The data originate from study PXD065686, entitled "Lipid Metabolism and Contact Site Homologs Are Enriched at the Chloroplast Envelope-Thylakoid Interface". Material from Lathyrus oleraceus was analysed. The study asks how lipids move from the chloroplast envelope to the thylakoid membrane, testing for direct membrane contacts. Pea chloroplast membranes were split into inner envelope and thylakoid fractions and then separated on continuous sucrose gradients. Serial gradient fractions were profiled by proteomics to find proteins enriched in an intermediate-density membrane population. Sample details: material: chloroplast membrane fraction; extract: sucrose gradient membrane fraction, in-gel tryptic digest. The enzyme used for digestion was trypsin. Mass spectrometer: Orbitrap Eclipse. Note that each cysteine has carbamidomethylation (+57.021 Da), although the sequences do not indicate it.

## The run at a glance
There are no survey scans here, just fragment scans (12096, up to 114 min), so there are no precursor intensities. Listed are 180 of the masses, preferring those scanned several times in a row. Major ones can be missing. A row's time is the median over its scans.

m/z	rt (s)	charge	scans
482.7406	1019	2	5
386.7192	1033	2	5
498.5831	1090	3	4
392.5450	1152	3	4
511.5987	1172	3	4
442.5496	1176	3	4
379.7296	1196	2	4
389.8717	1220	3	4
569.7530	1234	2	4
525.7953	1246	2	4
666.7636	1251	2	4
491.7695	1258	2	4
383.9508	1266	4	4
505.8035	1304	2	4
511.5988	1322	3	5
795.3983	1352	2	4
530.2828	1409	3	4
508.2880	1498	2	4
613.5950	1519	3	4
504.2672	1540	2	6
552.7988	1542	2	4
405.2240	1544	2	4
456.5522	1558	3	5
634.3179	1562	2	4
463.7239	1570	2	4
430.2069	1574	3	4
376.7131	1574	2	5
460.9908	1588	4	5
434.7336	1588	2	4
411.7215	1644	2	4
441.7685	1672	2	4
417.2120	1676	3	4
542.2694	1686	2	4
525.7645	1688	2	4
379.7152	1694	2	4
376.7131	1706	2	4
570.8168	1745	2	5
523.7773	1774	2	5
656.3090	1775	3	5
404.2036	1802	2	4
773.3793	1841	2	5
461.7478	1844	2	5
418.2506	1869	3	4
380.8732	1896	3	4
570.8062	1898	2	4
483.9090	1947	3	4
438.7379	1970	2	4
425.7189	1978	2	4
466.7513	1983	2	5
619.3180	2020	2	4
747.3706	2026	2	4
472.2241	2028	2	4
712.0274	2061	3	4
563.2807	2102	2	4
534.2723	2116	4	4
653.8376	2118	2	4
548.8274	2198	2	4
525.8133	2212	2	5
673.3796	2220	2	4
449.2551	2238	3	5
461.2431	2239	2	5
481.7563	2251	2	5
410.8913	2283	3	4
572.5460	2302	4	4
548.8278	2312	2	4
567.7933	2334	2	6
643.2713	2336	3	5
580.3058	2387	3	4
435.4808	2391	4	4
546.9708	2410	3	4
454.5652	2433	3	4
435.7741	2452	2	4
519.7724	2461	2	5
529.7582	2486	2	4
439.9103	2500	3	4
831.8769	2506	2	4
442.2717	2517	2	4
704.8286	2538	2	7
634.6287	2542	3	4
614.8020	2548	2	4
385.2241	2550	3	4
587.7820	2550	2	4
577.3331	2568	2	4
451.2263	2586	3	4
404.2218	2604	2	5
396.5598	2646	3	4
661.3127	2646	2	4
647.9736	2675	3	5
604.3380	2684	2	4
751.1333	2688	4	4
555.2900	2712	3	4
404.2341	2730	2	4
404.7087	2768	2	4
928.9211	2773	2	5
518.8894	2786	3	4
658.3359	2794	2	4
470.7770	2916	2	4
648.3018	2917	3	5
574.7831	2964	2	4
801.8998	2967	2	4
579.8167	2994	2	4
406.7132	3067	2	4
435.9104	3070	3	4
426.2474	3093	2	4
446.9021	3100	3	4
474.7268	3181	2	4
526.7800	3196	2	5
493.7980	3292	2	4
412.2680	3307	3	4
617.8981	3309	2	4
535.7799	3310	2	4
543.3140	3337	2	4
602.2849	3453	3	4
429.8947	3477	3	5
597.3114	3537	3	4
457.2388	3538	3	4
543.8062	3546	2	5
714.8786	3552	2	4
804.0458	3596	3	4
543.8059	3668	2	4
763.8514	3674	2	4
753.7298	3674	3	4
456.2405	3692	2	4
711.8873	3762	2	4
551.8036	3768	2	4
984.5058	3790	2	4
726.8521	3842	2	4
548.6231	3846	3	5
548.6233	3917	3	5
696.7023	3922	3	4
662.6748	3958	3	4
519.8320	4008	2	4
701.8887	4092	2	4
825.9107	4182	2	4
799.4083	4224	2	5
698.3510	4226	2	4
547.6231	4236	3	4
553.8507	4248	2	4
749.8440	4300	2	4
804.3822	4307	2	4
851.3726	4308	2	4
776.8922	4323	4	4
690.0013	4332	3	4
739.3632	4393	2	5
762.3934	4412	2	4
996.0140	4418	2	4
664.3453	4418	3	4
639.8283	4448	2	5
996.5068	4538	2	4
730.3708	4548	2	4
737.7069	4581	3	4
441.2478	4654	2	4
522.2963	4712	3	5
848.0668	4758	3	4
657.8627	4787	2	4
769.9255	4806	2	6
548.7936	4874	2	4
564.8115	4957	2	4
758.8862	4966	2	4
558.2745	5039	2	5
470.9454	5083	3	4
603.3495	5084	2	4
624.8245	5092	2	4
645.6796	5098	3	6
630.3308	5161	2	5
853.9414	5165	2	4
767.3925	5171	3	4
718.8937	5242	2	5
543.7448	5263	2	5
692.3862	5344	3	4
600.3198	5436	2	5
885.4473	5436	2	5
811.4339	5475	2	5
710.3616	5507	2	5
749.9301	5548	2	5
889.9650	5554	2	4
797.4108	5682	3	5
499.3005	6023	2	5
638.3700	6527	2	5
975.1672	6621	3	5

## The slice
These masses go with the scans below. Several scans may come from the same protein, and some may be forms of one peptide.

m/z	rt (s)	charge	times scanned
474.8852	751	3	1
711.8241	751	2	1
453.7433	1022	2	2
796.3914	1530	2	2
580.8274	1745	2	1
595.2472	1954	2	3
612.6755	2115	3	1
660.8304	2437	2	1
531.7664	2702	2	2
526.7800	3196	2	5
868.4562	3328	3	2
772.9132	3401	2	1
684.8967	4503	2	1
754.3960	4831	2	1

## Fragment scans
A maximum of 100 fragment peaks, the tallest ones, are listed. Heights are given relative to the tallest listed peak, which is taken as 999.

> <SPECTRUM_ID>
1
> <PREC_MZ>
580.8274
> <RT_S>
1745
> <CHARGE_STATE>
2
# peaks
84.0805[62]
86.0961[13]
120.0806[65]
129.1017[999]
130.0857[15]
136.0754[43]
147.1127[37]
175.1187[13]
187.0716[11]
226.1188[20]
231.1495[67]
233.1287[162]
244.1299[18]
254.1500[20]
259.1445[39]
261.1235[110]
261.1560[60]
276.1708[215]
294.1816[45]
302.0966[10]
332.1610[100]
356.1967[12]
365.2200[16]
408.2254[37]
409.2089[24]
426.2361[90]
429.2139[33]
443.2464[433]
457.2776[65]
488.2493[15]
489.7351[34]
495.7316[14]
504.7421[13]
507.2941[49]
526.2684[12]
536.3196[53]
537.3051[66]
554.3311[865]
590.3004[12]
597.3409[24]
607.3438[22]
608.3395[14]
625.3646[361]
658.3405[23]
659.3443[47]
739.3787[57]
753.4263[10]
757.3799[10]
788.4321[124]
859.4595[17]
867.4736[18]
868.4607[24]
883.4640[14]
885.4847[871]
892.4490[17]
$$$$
Fragment matches: 147.1127 -> y1, 261.1560 -> y2, 457.2776 -> y4, 554.3311 -> y5, 625.3646 -> y6, 788.4321 -> y7, 885.4847 -> y8, 443.2464 -> y8^2, 507.2941 -> y9^2, 276.1708 -> b2, 129.1017 -> y1-H2O, 130.0857 -> y1-NH3, 244.1299 -> y2-NH3, 537.3051 -> y5-NH3, 608.3395 -> y6-NH3, 868.4607 -> y8-NH3, 259.1445 -> b2-NH3, 356.1967 -> b3-NH3, 590.3004 -> b5-NH3, 233.1287 -> int(PY-CO), 261.1235 -> int(PY), 294.1816 -> int(PPV), 332.1610 -> int(PYA), 365.2200 -> int(APPV), 408.2254 -> int(PPVN), 429.2139 -> int(PYAP), 526.2684 -> int(PYAPP), 84.0805 -> imm(K-NH3), 120.0806 -> imm(F), 136.0754 -> imm(Y)
Best hit: FKPYAPPVNK, probability 0.99
From: Rubredoxin-like domain-containing protein (KIW84_051811, A0A9D4WN23)

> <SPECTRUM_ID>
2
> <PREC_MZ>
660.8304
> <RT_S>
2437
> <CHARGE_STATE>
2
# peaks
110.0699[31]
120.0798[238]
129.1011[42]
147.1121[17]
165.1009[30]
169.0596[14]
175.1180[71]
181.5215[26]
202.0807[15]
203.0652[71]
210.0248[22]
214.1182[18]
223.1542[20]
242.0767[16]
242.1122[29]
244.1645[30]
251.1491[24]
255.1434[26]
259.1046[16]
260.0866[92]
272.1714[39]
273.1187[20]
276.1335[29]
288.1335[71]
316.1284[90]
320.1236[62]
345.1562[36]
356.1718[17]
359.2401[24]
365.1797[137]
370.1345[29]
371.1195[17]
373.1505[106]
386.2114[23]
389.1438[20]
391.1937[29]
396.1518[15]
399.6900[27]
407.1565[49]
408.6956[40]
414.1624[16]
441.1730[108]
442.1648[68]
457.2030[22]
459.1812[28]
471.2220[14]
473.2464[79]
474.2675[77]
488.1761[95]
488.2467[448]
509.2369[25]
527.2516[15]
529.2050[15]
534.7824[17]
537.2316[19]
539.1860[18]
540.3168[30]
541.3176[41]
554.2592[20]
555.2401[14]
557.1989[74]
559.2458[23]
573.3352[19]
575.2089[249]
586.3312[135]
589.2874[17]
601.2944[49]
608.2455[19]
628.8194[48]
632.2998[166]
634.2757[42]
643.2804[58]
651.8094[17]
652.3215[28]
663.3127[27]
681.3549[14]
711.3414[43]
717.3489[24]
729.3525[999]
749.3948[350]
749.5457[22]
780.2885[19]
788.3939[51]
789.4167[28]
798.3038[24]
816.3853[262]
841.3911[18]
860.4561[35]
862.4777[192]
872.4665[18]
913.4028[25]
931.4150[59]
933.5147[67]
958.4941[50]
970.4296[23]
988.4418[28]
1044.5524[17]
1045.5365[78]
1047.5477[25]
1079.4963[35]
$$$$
Fragment matches: 175.1180 -> y1, 272.1714 -> y2, 386.2114 -> y3, 473.2464 -> y4, 586.3312 -> y5, 749.3948 -> y6, 862.4777 -> y7, 933.5147 -> y8, 1047.5477 -> y9, 459.1812 -> b5, 255.1434 -> y2-NH3, 169.0596 -> b2-H2O, 370.1345 -> b4-H2O, 371.1195 -> b4-NH3, 441.1730 -> b5-H2O, 554.2592 -> b6-H2O, 555.2401 -> b6-NH3, 652.3215 -> parent-NH3^2, 259.1046 -> int(GSN), 273.1187 -> int(SNA)
Best hit: EGSNALYLSNPR, probability 0.99
From: Protein ABCI7, chloroplastic (KIW84_025091, A0A9D4YJF2)
Further peaks fit a co-eluting peptide: QGFGDSPGSPSER (2+, m/z 660.79): 391.1937 -> y3, 488.2467 -> y4, 632.2998 -> y6, 729.3525 -> y7, 816.3853 -> y8, 931.4150 -> y9

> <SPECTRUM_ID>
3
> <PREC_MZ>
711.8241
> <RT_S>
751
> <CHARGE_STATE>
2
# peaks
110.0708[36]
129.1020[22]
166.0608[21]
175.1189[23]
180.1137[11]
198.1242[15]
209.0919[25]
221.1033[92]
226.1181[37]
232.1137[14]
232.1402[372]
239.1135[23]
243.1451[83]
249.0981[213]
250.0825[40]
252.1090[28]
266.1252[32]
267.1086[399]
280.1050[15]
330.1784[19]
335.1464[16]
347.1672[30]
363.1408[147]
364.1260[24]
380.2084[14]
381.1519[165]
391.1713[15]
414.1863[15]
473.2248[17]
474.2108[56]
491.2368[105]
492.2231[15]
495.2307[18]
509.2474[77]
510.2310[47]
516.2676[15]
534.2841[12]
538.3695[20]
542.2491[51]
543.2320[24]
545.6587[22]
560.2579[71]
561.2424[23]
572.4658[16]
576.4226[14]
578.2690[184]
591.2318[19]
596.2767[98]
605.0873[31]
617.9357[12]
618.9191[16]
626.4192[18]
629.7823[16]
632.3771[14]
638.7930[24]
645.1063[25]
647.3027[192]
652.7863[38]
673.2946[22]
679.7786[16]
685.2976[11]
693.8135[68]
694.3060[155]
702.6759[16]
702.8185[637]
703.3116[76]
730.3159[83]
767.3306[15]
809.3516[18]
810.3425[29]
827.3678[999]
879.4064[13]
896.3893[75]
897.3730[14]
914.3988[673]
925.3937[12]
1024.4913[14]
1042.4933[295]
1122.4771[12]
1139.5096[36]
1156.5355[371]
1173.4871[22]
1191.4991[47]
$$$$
Fragment matches: 175.1189 -> y1, 232.1402 -> y2, 347.1672 -> y3, 510.2310 -> y4, 673.2946 -> y5, 730.3159 -> y6, 827.3678 -> y7, 414.1863 -> y7^2, 914.3988 -> y8, 1042.4933 -> y9, 1156.5355 -> y10, 647.3027 -> y11^2, 267.1086 -> b2, 381.1519 -> b3, 509.2474 -> b4, 596.2767 -> b5, 1191.4991 -> b10, 809.3516 -> y7-H2O, 810.3425 -> y7-NH3, 897.3730 -> y8-NH3, 1024.4913 -> y9-H2O, 1139.5096 -> y10-NH3, 638.7930 -> y11-NH3^2, 249.0981 -> b2-H2O, 363.1408 -> b3-H2O, 364.1260 -> b3-NH3, 491.2368 -> b4-H2O, 492.2231 -> b4-NH3, 578.2690 -> b5-H2O, 896.3893 -> b8-NH3, 1173.4871 -> b10-H2O, 239.1135 -> a2, 702.8185 -> parent-H2O^2, 703.3116 -> parent-NH3^2, 243.1451 -> int(NK), 252.1090 -> int(HN), 330.1784 -> int(NKS), 110.0708 -> imm(H)
Best hit: EHNKSPGYYDGR, probability 0.99
From: Ribulose bisphosphate carboxylase small subunit, chloroplastic 2 (RBCS2, P00869) (or a close relative)

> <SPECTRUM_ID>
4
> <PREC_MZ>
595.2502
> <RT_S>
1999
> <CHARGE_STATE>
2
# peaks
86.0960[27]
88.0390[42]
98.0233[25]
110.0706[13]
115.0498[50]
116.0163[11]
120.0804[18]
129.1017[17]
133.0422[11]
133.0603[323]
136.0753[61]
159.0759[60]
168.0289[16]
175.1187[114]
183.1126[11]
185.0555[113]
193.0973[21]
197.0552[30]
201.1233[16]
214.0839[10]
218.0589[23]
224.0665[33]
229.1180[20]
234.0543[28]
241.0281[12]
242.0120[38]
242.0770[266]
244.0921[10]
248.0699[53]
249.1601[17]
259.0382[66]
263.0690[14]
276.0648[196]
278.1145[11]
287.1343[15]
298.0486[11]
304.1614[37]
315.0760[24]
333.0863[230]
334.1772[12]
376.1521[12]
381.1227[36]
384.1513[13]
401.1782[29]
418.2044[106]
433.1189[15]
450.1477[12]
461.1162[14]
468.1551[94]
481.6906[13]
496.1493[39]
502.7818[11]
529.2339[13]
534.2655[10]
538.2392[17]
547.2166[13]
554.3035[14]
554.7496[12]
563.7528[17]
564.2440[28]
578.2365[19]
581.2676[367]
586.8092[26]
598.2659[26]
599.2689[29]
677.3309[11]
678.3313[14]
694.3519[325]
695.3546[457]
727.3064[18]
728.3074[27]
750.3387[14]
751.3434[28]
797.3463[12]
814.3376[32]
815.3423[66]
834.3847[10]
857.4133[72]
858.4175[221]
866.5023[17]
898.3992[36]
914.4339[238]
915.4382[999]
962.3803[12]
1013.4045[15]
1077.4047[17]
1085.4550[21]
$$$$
Fragment matches: 175.1187 -> y1, 304.1614 -> y2, 418.2044 -> y3, 581.2676 -> y4, 694.3519 -> y5, 857.4133 -> y6, 914.4339 -> y7, 276.0648 -> b2, 333.0863 -> b3, 496.1493 -> b4, 287.1343 -> y2-NH3, 401.1782 -> y3-NH3, 564.2440 -> y4-NH3, 677.3309 -> y5-NH3, 315.0760 -> b3-H2O, 88.0390 -> a1, 248.0699 -> a2, 468.1551 -> a4, 334.1772 -> int(GYI), 381.1227 -> int(CGY), 86.0960 -> imm(L/I), 133.0422 -> imm(C(cam)), 136.0753 -> imm(Y)
Best hit: DCGYIYNER, probability 0.99
From: Rubredoxin-like domain-containing protein (KIW84_051811, A0A9D4WN23)

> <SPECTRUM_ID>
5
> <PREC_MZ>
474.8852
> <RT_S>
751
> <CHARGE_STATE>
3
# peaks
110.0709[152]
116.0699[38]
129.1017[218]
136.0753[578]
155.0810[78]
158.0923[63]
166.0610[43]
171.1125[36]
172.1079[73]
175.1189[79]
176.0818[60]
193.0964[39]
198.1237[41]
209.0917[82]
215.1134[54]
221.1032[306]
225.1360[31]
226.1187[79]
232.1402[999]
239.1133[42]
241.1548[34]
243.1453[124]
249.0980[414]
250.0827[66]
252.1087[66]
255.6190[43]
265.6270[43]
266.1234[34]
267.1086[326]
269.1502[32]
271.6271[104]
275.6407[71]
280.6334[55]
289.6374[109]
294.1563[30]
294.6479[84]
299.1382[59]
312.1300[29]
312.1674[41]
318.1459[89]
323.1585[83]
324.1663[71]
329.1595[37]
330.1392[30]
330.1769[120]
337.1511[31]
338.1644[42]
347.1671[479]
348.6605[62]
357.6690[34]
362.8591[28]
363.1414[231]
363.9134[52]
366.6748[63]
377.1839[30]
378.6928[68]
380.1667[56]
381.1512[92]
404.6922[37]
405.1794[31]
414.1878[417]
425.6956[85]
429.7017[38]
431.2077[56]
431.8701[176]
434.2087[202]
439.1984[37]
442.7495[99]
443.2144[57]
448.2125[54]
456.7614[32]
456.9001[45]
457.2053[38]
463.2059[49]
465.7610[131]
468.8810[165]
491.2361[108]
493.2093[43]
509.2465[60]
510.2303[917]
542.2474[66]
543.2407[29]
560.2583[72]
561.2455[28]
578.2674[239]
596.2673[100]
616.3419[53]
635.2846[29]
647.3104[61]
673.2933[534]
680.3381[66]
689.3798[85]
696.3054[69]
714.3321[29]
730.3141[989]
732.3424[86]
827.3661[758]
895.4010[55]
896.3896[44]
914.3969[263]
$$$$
The same neutral mass as scan 3, in a different charge state and at about the same time. Recurring here: scan 3's y2, y3, y4, y5, y6, y7, y7^2 and y8.
Fragment matches: 175.1189 -> y1, 232.1402 -> y2, 347.1671 -> y3, 510.2303 -> y4, 255.6190 -> y4^2, 673.2933 -> y5, 337.1511 -> y5^2, 730.3141 -> y6, 827.3661 -> y7, 414.1878 -> y7^2, 914.3969 -> y8, 431.8701 -> y11^3, 267.1086 -> b2, 381.1512 -> b3, 509.2465 -> b4, 158.0923 -> y1-NH3, 215.1134 -> y2-NH3, 329.1595 -> y3-H2O, 330.1392 -> y3-NH3, 405.1794 -> y7-H2O^2, 249.0980 -> b2-H2O, 363.1414 -> b3-H2O, 491.2361 -> b4-H2O, 578.2674 -> b5-H2O, 289.6374 -> b5-H2O^2, 338.1644 -> b6-H2O^2, 732.3424 -> b7-H2O, 366.6748 -> b7-H2O^2, 895.4010 -> b8-H2O, 896.3896 -> b8-NH3, 239.1133 -> a2, 468.8810 -> parent-H2O^3, 155.0810 -> int(PG), 243.1453 -> int(NK), 252.1087 -> int(HN), 312.1674 -> int(NKS-H2O), 318.1459 -> int(PGY), 330.1769 -> int(NKS), 110.0709 -> imm(H), 136.0753 -> imm(Y)
Best hit: EHNKSPGYYDGR, probability 0.99
From: Ribulose bisphosphate carboxylase small subunit, chloroplastic 2 (RBCS2, P00869) (or a close relative)

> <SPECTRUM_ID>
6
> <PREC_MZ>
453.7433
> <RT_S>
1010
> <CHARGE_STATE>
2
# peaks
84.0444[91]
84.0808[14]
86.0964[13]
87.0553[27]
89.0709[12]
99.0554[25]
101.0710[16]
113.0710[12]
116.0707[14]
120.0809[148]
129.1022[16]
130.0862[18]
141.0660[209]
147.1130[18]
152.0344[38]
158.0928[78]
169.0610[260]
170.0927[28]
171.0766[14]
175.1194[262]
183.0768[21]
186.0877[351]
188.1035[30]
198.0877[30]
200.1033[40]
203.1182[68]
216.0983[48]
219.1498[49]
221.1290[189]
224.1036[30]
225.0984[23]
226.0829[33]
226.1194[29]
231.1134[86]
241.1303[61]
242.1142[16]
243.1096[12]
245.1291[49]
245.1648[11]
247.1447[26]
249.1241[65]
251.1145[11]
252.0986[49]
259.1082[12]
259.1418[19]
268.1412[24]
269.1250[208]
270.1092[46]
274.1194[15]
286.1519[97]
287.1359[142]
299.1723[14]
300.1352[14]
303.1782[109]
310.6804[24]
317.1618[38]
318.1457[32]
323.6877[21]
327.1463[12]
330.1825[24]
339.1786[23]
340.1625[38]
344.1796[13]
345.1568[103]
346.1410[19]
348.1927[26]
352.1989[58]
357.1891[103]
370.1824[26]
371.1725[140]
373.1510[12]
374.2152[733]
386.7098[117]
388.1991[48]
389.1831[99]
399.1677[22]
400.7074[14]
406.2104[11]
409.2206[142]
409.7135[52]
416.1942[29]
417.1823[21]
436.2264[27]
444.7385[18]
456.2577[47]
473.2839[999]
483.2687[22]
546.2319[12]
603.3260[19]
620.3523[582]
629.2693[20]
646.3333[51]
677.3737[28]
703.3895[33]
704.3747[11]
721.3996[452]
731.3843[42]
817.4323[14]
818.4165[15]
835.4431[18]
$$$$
Fragment matches: 175.1194 -> y1, 303.1782 -> y2, 374.2152 -> y3, 473.2839 -> y4, 620.3523 -> y5, 310.6804 -> y5^2, 721.3996 -> y6, 835.4431 -> y7, 186.0877 -> b2, 287.1359 -> b3, 286.1519 -> y2-NH3, 357.1891 -> y3-NH3, 456.2577 -> y4-NH3, 603.3260 -> y5-NH3, 703.3895 -> y6-H2O, 704.3747 -> y6-NH3, 352.1989 -> y6-H2O^2, 817.4323 -> y7-H2O, 818.4165 -> y7-NH3, 409.2206 -> y7-H2O^2, 409.7135 -> y7-NH3^2, 169.0610 -> b2-NH3, 269.1250 -> b3-H2O, 270.1092 -> b3-NH3, 416.1942 -> b4-H2O, 417.1823 -> b4-NH3, 158.0928 -> a2, 259.1418 -> a3, 444.7385 -> parent-H2O^2, 188.1035 -> int(NT-CO), 198.0877 -> int(NT-H2O), 200.1033 -> int(AQ), 216.0983 -> int(NT), 219.1498 -> int(FV-CO), 221.1290 -> int(TF-CO), 231.1134 -> int(TF-H2O), 247.1447 -> int(FV), 249.1241 -> int(TF), 299.1723 -> int(VAQ), 330.1825 -> int(TFV-H2O), 348.1927 -> int(TFV), 84.0444 -> imm(Q-NH3), 87.0553 -> imm(N), 101.0710 -> imm(Q), 120.0809 -> imm(F)
Best hit: ANTFVAQR, probability 0.99
From: malate dehydrogenase (nemdh, O81609)

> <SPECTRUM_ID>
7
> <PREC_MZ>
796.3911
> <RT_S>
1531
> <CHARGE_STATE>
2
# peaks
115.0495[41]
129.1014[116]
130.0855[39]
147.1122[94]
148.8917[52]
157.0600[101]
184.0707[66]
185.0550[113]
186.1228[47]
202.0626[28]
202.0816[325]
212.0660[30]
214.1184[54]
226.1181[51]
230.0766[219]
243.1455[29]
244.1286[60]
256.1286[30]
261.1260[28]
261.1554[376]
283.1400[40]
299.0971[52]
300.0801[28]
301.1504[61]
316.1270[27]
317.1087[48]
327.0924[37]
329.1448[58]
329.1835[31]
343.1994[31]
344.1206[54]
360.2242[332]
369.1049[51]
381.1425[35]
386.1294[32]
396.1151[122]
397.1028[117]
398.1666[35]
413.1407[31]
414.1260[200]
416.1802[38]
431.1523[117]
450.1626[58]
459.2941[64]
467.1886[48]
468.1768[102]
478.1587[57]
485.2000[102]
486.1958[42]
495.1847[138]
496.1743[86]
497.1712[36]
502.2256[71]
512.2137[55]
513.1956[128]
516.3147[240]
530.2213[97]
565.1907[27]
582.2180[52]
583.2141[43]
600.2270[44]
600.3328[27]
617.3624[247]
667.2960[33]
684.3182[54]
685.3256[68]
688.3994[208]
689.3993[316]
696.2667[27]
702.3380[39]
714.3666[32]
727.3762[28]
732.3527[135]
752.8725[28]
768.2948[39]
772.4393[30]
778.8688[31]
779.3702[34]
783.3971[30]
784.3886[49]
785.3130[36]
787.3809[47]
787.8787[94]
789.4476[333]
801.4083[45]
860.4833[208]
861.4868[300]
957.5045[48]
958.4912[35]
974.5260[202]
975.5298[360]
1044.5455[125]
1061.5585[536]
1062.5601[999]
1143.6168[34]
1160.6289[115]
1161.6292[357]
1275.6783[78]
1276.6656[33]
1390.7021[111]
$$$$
Fragment matches: -
Best hit: not identified

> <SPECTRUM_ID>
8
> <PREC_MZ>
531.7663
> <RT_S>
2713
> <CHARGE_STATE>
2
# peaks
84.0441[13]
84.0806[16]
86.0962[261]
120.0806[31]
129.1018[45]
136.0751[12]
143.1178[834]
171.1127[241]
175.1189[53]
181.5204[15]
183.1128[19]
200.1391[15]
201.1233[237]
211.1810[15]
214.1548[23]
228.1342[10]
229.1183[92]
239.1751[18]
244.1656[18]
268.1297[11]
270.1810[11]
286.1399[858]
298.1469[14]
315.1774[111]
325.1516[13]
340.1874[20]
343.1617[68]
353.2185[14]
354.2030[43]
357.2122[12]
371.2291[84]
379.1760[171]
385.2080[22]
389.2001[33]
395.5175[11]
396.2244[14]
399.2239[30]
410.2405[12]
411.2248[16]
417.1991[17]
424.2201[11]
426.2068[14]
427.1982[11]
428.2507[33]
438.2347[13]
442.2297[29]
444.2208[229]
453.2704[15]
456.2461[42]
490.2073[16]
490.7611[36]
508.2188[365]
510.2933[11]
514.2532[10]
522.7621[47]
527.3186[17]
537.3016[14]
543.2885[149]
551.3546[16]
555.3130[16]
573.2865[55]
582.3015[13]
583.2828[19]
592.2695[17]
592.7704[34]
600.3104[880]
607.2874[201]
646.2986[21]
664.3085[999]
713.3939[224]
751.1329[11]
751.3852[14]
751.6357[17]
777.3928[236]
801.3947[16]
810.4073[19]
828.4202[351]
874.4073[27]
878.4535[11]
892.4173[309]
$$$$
Fragment matches: 175.1189 -> y1, 379.1760 -> y3, 508.2188 -> y4, 607.2874 -> y5, 664.3085 -> y6, 777.3928 -> y7, 389.2001 -> y7^2, 892.4173 -> y8, 171.1127 -> b2, 286.1399 -> b3, 399.2239 -> b4, 456.2461 -> b5, 555.3130 -> b6, 315.1774 -> y3-CH4SO, 444.2208 -> y4-CH4SO, 490.2073 -> y4-H2O, 543.2885 -> y5-CH4SO, 600.3104 -> y6-CH4SO, 646.2986 -> y6-H2O, 713.3939 -> y7-CH4SO, 828.4202 -> y8-CH4SO, 874.4073 -> y8-H2O, 268.1297 -> b3-H2O, 438.2347 -> b5-H2O, 537.3016 -> b6-H2O, 143.1178 -> a2, 371.2291 -> a4, 428.2507 -> a5, 527.3186 -> a6, 522.7621 -> parent-H2O^2, 201.1233 -> int(LD-CO), 229.1183 -> int(LD), 270.1810 -> int(LGV), 343.1617 -> int(GVEG), 385.2080 -> int(DLGV), 84.0441 -> imm(E-H2O), 86.0962 -> imm(L/I)
Best hit: GLDLGVEGM(ox)R, probability 0.99
From: peptidylprolyl isomerase (KIW84_062100, A0A9D4W605)

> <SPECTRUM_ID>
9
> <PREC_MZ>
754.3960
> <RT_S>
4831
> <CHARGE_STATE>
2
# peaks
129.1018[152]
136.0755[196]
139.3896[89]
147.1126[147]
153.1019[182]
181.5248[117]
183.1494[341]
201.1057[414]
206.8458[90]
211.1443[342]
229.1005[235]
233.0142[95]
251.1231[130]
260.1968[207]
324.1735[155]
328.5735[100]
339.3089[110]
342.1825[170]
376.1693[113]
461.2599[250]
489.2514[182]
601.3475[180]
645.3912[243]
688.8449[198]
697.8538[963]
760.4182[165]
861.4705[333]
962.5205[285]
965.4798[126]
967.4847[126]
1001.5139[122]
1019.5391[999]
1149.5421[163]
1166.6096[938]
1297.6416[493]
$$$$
Fragment matches: 147.1126 -> y1, 260.1968 -> y2, 645.3912 -> y6, 760.4182 -> y7, 861.4705 -> y8, 962.5205 -> y9, 1019.5391 -> y10, 1166.6096 -> y11, 1297.6416 -> y12, 697.8538 -> y13^2, 211.1443 -> b2, 342.1825 -> b3, 489.2514 -> b4, 1149.5421 -> b11, 129.1018 -> y1-H2O, 1001.5139 -> y10-H2O, 688.8449 -> y13-H2O^2, 324.1735 -> b3-H2O, 183.1494 -> a2, 461.2599 -> a4, 201.1057 -> int(PM-CO), 229.1005 -> int(PM), 376.1693 -> int(PMF)
Best hit: LPMFGTTDASQVLK, probability 0.99
From: Ribulose bisphosphate carboxylase small subunit, chloroplastic 2 (RBCS2, P00869) (or a close relative)

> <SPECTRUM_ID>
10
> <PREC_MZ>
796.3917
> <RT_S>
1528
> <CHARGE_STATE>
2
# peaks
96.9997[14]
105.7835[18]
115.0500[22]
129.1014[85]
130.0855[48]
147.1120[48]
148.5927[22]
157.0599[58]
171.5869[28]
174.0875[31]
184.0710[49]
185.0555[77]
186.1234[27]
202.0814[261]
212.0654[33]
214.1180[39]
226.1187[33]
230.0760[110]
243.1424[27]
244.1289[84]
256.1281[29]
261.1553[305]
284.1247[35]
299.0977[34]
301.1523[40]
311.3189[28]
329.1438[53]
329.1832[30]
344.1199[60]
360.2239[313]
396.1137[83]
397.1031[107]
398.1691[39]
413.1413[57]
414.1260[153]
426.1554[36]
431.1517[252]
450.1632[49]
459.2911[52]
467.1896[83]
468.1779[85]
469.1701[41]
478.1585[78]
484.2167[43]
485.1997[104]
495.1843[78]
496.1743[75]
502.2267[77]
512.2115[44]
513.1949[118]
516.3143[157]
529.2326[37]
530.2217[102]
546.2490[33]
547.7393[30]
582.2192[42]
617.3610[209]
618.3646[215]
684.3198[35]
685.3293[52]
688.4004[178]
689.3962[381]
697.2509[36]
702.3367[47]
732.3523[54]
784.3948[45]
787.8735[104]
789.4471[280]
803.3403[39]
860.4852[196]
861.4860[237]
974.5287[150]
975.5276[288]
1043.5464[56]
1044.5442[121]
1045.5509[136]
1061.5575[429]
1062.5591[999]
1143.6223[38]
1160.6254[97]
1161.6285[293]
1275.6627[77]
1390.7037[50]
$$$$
Fragment matches: 147.1120 -> y1, 1061.5575 -> y9, 1160.6254 -> y10, 431.1517 -> b3, 530.2217 -> b4, 129.1014 -> y1-H2O, 130.0855 -> y1-NH3, 186.1234 -> y2-H2O, 1043.5464 -> y9-H2O, 1044.5442 -> y9-NH3, 413.1413 -> b3-H2O, 512.2115 -> b4-H2O, 685.3293 -> b11-H2O^2, 502.2267 -> a4, 1045.5509 -> y9-NH3+i, 1062.5591 -> y9+i, 1161.6285 -> y10+i
Best hit: DWEVLRAQQTCGK as its M+1 isotope, probability 0.35 / something else, probability 0.65
From: EDR1/CTR1/ARMC3-like peptidase-like domain-containing protein (KIW84_070113, A0A9D4ZU09), if the peptide is right

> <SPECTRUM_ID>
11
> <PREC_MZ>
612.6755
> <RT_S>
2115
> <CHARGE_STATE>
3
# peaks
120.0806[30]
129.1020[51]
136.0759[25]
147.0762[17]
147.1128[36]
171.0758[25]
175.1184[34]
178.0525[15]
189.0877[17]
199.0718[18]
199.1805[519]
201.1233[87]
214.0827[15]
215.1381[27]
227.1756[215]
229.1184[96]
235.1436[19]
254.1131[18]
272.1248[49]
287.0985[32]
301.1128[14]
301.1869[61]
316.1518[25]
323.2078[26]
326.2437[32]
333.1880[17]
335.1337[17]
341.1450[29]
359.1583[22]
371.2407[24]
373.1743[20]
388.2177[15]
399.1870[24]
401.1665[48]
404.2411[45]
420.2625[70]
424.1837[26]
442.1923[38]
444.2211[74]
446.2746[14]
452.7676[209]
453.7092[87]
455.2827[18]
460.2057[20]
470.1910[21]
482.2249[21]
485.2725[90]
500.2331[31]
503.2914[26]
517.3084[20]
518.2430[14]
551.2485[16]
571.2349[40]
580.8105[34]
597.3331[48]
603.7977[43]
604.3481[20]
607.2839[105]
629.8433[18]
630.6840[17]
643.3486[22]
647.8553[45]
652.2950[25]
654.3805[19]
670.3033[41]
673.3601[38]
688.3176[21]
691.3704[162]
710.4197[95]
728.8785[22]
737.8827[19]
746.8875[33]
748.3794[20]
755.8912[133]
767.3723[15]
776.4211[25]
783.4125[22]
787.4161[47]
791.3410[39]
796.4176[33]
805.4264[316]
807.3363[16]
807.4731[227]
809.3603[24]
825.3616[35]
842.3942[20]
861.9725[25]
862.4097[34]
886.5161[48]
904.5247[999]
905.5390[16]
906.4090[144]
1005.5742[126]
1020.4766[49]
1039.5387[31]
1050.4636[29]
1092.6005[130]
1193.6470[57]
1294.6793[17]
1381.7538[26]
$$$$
Fragment matches: 147.1128 -> y1, 301.1869 -> y3, 388.2177 -> y4, 485.2725 -> y5, 710.4197 -> y7, 807.4731 -> y8, 404.2411 -> y8^2, 904.5247 -> y9, 452.7676 -> y9^2, 1005.5742 -> y10, 503.2914 -> y10^2, 1092.6005 -> y11, 1193.6470 -> y12, 597.3331 -> y12^2, 647.8553 -> y13^2, 691.3704 -> y14^2, 755.8912 -> y15^2, 805.4264 -> y16^2, 861.9725 -> y17^2, 227.1756 -> b2, 326.2437 -> b3, 455.2827 -> b4, 129.1020 -> y1-H2O, 886.5161 -> y9-H2O, 746.8875 -> y15-H2O^2, 796.4176 -> y16-H2O^2, 199.1805 -> a2, 171.0758 -> int(ST-H2O), 189.0877 -> int(ST), 201.1233 -> int(VE-CO), 229.1184 -> int(VE), 316.1518 -> int(VES), 323.2078 -> int(PPK), 420.2625 -> int(PPPK), 604.3481 -> int(PPPKPS)
Best hit: LIVESTTSTPPPKPSPGK, probability 0.99
From: Lipoyl-binding domain-containing protein (KIW84_021018, A0A9D5B838)

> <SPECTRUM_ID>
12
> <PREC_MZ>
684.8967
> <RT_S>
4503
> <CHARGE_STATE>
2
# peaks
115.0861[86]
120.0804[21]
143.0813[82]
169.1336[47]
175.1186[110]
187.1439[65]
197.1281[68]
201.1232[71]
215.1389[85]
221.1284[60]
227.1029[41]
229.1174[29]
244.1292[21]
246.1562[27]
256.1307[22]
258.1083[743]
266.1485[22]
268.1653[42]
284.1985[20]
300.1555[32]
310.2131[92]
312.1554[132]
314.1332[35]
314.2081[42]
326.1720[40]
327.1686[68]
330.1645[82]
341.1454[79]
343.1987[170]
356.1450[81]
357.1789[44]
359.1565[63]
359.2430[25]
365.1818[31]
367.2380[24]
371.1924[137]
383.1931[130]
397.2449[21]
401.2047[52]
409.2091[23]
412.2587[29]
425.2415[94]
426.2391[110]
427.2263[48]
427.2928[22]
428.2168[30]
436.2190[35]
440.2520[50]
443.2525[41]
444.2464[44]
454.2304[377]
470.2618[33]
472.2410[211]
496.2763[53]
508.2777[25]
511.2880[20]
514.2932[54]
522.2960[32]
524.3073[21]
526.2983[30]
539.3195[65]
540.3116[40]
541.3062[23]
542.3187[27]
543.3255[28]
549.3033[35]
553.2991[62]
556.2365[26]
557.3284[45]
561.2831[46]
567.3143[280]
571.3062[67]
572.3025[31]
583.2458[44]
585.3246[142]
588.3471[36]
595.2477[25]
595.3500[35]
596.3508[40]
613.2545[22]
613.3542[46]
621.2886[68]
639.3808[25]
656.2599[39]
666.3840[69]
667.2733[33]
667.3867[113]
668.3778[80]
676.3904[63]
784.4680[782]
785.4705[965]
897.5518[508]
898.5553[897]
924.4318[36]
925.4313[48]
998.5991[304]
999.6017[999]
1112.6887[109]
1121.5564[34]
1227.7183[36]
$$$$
Fragment matches: 175.1186 -> y1, 246.1562 -> y2, 359.2430 -> y3, 588.3471 -> y6, 784.4680 -> y8, 897.5518 -> y9, 998.5991 -> y10, 143.0813 -> b2, 258.1083 -> b3, 371.1924 -> b4, 472.2410 -> b5, 585.3246 -> b6, 667.3867 -> y7-H2O, 668.3778 -> y7-NH3, 454.2304 -> b5-H2O, 567.3143 -> b6-H2O, 666.3840 -> b7-H2O, 115.0861 -> a2, 343.1987 -> a4, 444.2464 -> a5, 557.3284 -> a6, 169.1336 -> int(VP-CO), 187.1439 -> int(LT-CO), 197.1281 -> int(VP), 201.1232 -> int(DL-CO), 215.1389 -> int(LT), 229.1174 -> int(DL), 256.1307 -> int(PSA), 300.1555 -> int(ADL), 310.2131 -> int(LVP), 312.1554 -> int(DLT-H2O), 314.2081 -> int(TLV), 327.1686 -> int(PSAA), 330.1645 -> int(DLT), 397.2449 -> int(LVPS), 401.2047 -> int(ADLT), 427.2928 -> int(LTLV), 440.2520 -> int(PSAAI), 443.2525 -> int(DLTL), 511.2880 -> int(PSAAIA)
Best hit: AADLTLVPSAAIAR, probability 0.99
From: Sulfoquinovosyl transferase sqd2 (KIW84_076735, A0A9D4VZ11)

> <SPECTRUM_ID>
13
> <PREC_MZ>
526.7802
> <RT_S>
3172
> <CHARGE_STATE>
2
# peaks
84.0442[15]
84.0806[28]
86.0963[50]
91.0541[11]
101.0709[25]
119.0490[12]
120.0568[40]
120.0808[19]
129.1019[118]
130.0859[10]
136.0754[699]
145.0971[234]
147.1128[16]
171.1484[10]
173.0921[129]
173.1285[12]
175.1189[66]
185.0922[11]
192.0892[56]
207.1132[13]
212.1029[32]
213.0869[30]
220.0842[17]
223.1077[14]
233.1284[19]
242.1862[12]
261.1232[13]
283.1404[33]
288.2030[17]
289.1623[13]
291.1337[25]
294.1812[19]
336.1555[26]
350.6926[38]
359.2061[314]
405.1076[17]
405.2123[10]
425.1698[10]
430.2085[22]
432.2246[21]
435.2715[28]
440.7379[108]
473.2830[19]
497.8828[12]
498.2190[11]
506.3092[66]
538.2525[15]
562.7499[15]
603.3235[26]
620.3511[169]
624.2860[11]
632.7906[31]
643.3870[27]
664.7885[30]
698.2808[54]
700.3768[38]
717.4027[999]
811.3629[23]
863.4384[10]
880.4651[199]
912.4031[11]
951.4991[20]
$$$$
Fragment matches: 175.1189 -> y1, 288.2030 -> y2, 435.2715 -> y3, 506.3092 -> y4, 620.3511 -> y5, 717.4027 -> y6, 359.2061 -> y6^2, 880.4651 -> y7, 440.7379 -> y7^2, 951.4991 -> y8, 173.0921 -> b2, 336.1555 -> b3, 603.3235 -> y5-NH3, 700.3768 -> y6-NH3, 350.6926 -> y6-NH3^2, 863.4384 -> y7-NH3, 432.2246 -> y7-NH3^2, 145.0971 -> a2, 212.1029 -> int(PN), 233.1284 -> int(YP-CO), 261.1232 -> int(YP), 283.1404 -> int(PNA), 430.2085 -> int(PNAF), 86.0963 -> imm(L/I), 120.0808 -> imm(F), 136.0754 -> imm(Y)
Best hit: TAYPNAFIR, probability 0.99
From: a variant or close relative of Ribulose bisphosphate carboxylase small subunit, chloroplastic 2 (RBCS2, P00869)

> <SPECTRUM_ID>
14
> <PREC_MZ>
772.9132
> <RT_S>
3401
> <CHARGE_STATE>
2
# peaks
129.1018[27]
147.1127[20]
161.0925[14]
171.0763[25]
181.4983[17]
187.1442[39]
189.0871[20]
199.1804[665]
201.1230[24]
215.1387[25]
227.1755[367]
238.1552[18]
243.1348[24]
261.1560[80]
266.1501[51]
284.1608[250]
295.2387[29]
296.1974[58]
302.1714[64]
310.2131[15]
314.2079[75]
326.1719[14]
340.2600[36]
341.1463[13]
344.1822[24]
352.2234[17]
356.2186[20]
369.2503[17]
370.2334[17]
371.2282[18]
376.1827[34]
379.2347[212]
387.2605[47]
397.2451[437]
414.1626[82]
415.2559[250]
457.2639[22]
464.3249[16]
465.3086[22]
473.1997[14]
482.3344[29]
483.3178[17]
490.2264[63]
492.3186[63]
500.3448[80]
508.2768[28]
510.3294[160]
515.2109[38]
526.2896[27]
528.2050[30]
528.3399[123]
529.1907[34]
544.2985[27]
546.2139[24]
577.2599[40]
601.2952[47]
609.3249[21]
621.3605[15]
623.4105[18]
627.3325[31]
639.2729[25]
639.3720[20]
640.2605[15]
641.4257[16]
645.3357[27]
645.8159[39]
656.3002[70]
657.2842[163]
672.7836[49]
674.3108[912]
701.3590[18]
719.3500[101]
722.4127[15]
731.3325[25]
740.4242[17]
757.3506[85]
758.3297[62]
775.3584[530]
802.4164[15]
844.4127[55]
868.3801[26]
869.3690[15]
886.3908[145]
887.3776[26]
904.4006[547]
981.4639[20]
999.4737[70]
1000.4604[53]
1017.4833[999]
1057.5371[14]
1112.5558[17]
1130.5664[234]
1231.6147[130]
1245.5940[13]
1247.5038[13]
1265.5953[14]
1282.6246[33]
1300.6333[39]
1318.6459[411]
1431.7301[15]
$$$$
Fragment matches: 147.1127 -> y1, 261.1560 -> y2, 376.1827 -> y3, 490.2264 -> y4, 577.2599 -> y5, 674.3108 -> y6, 775.3584 -> y7, 904.4006 -> y8, 1017.4833 -> y9, 1130.5664 -> y10, 1231.6147 -> y11, 1318.6459 -> y12, 1431.7301 -> y13, 227.1755 -> b2, 314.2079 -> b3, 415.2559 -> b4, 528.3399 -> b5, 641.4257 -> b6, 129.1018 -> y1-H2O, 473.1997 -> y4-NH3, 656.3002 -> y6-H2O, 657.2842 -> y6-NH3, 757.3506 -> y7-H2O, 758.3297 -> y7-NH3, 886.3908 -> y8-H2O, 887.3776 -> y8-NH3, 999.4737 -> y9-H2O, 1000.4604 -> y9-NH3, 1112.5558 -> y10-H2O, 1300.6333 -> y12-H2O, 296.1974 -> b3-H2O, 397.2451 -> b4-H2O, 510.3294 -> b5-H2O, 623.4105 -> b6-H2O, 199.1804 -> a2, 387.2605 -> a4, 500.3448 -> a5, 161.0925 -> int(ST-CO), 171.0763 -> int(ST-H2O), 187.1442 -> int(TI-CO), 189.0871 -> int(ST), 201.1230 -> int(IS), 215.1387 -> int(TI), 243.1348 -> int(IE), 284.1608 -> int(IST-H2O), 302.1714 -> int(IST), 326.1719 -> int(IET-H2O), 344.1822 -> int(IET), 356.2186 -> int(IIE), 414.1626 -> int(PSND), 457.2639 -> int(TIIE), 528.2050 -> int(PSNDN)
Best hit: IISTIIETPSNDNK, probability 0.99
From: Uncharacterized protein (KIW84_013052, A0A9D5GXH4)

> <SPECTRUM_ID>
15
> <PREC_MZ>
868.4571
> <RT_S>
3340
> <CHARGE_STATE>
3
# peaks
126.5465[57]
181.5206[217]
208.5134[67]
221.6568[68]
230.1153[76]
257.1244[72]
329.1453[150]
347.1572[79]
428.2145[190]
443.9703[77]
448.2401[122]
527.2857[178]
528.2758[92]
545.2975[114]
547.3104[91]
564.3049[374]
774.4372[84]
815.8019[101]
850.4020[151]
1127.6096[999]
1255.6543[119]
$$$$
Fragment matches: 448.2401 -> y4, 547.3104 -> y5, 774.4372 -> y7, 1127.6096 -> y10, 564.3049 -> y10^2, 1255.6543 -> y11, 347.1572 -> b4, 545.2975 -> b6, 329.1453 -> b4-H2O, 428.2145 -> b5-H2O, 527.2857 -> b6-H2O, 230.1153 -> int(TQ), 257.1244 -> int(QQ)
Best hit: STGTVVVTTATTTQQPQQQVVETAK, probability 0.90
From: Uncharacterized protein (KIW84_064789, A0A9D4WFA7)

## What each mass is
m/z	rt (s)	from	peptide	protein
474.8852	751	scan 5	EHNKSPGYYDGR	RBCS2 (or a close relative)
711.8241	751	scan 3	EHNKSPGYYDGR	RBCS2 (or a close relative)
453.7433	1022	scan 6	ANTFVAQR	nemdh
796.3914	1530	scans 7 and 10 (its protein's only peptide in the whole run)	DWEVLRAQQTCGK as its M+1 isotope (only a guess)	EDR1/CTR1/ARMC3-like peptidase-like domain-containing protein (A0A9D4ZU09), if the peptide is right (rests on one peptide)
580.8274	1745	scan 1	FKPYAPPVNK	Rubredoxin-like domain-containing protein (A0A9D4WN23)
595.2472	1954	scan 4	DCGYIYNER	Rubredoxin-like domain-containing protein (A0A9D4WN23)
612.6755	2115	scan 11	LIVESTTSTPPPKPSPGK	Lipoyl-binding domain-containing protein (A0A9D5B838)
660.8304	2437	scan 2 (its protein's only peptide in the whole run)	EGSNALYLSNPR	Protein ABCI7, chloroplastic (A0A9D4YJF2) (rests on one peptide)
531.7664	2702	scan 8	GLDLGVEGM(ox)R	peptidylprolyl isomerase (A0A9D4W605)
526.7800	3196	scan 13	TAYPNAFIR	a variant or close relative of RBCS2
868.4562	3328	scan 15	STGTVVVTTATTTQQPQQQVVETAK	Uncharacterized protein (A0A9D4WFA7)
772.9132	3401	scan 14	IISTIIETPSNDNK	Uncharacterized protein (A0A9D5GXH4)
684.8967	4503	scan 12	AADLTLVPSAAIAR	Sulfoquinovosyl transferase sqd2 (A0A9D4VZ11)
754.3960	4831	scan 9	LPMFGTTDASQVLK	RBCS2 (or a close relative)

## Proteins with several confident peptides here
- Scans 1 and 4: 2 peptides of Rubredoxin-like domain-containing protein (KIW84_051811, A0A9D4WN23). These scans cover residues 129-137 and 159-168 of its 215 residues.
- Scans 3, 5, 9 and 13: 3 peptides of Ribulose bisphosphate carboxylase small subunit, chloroplastic 2 (RBCS2, P00869) or of its close relatives.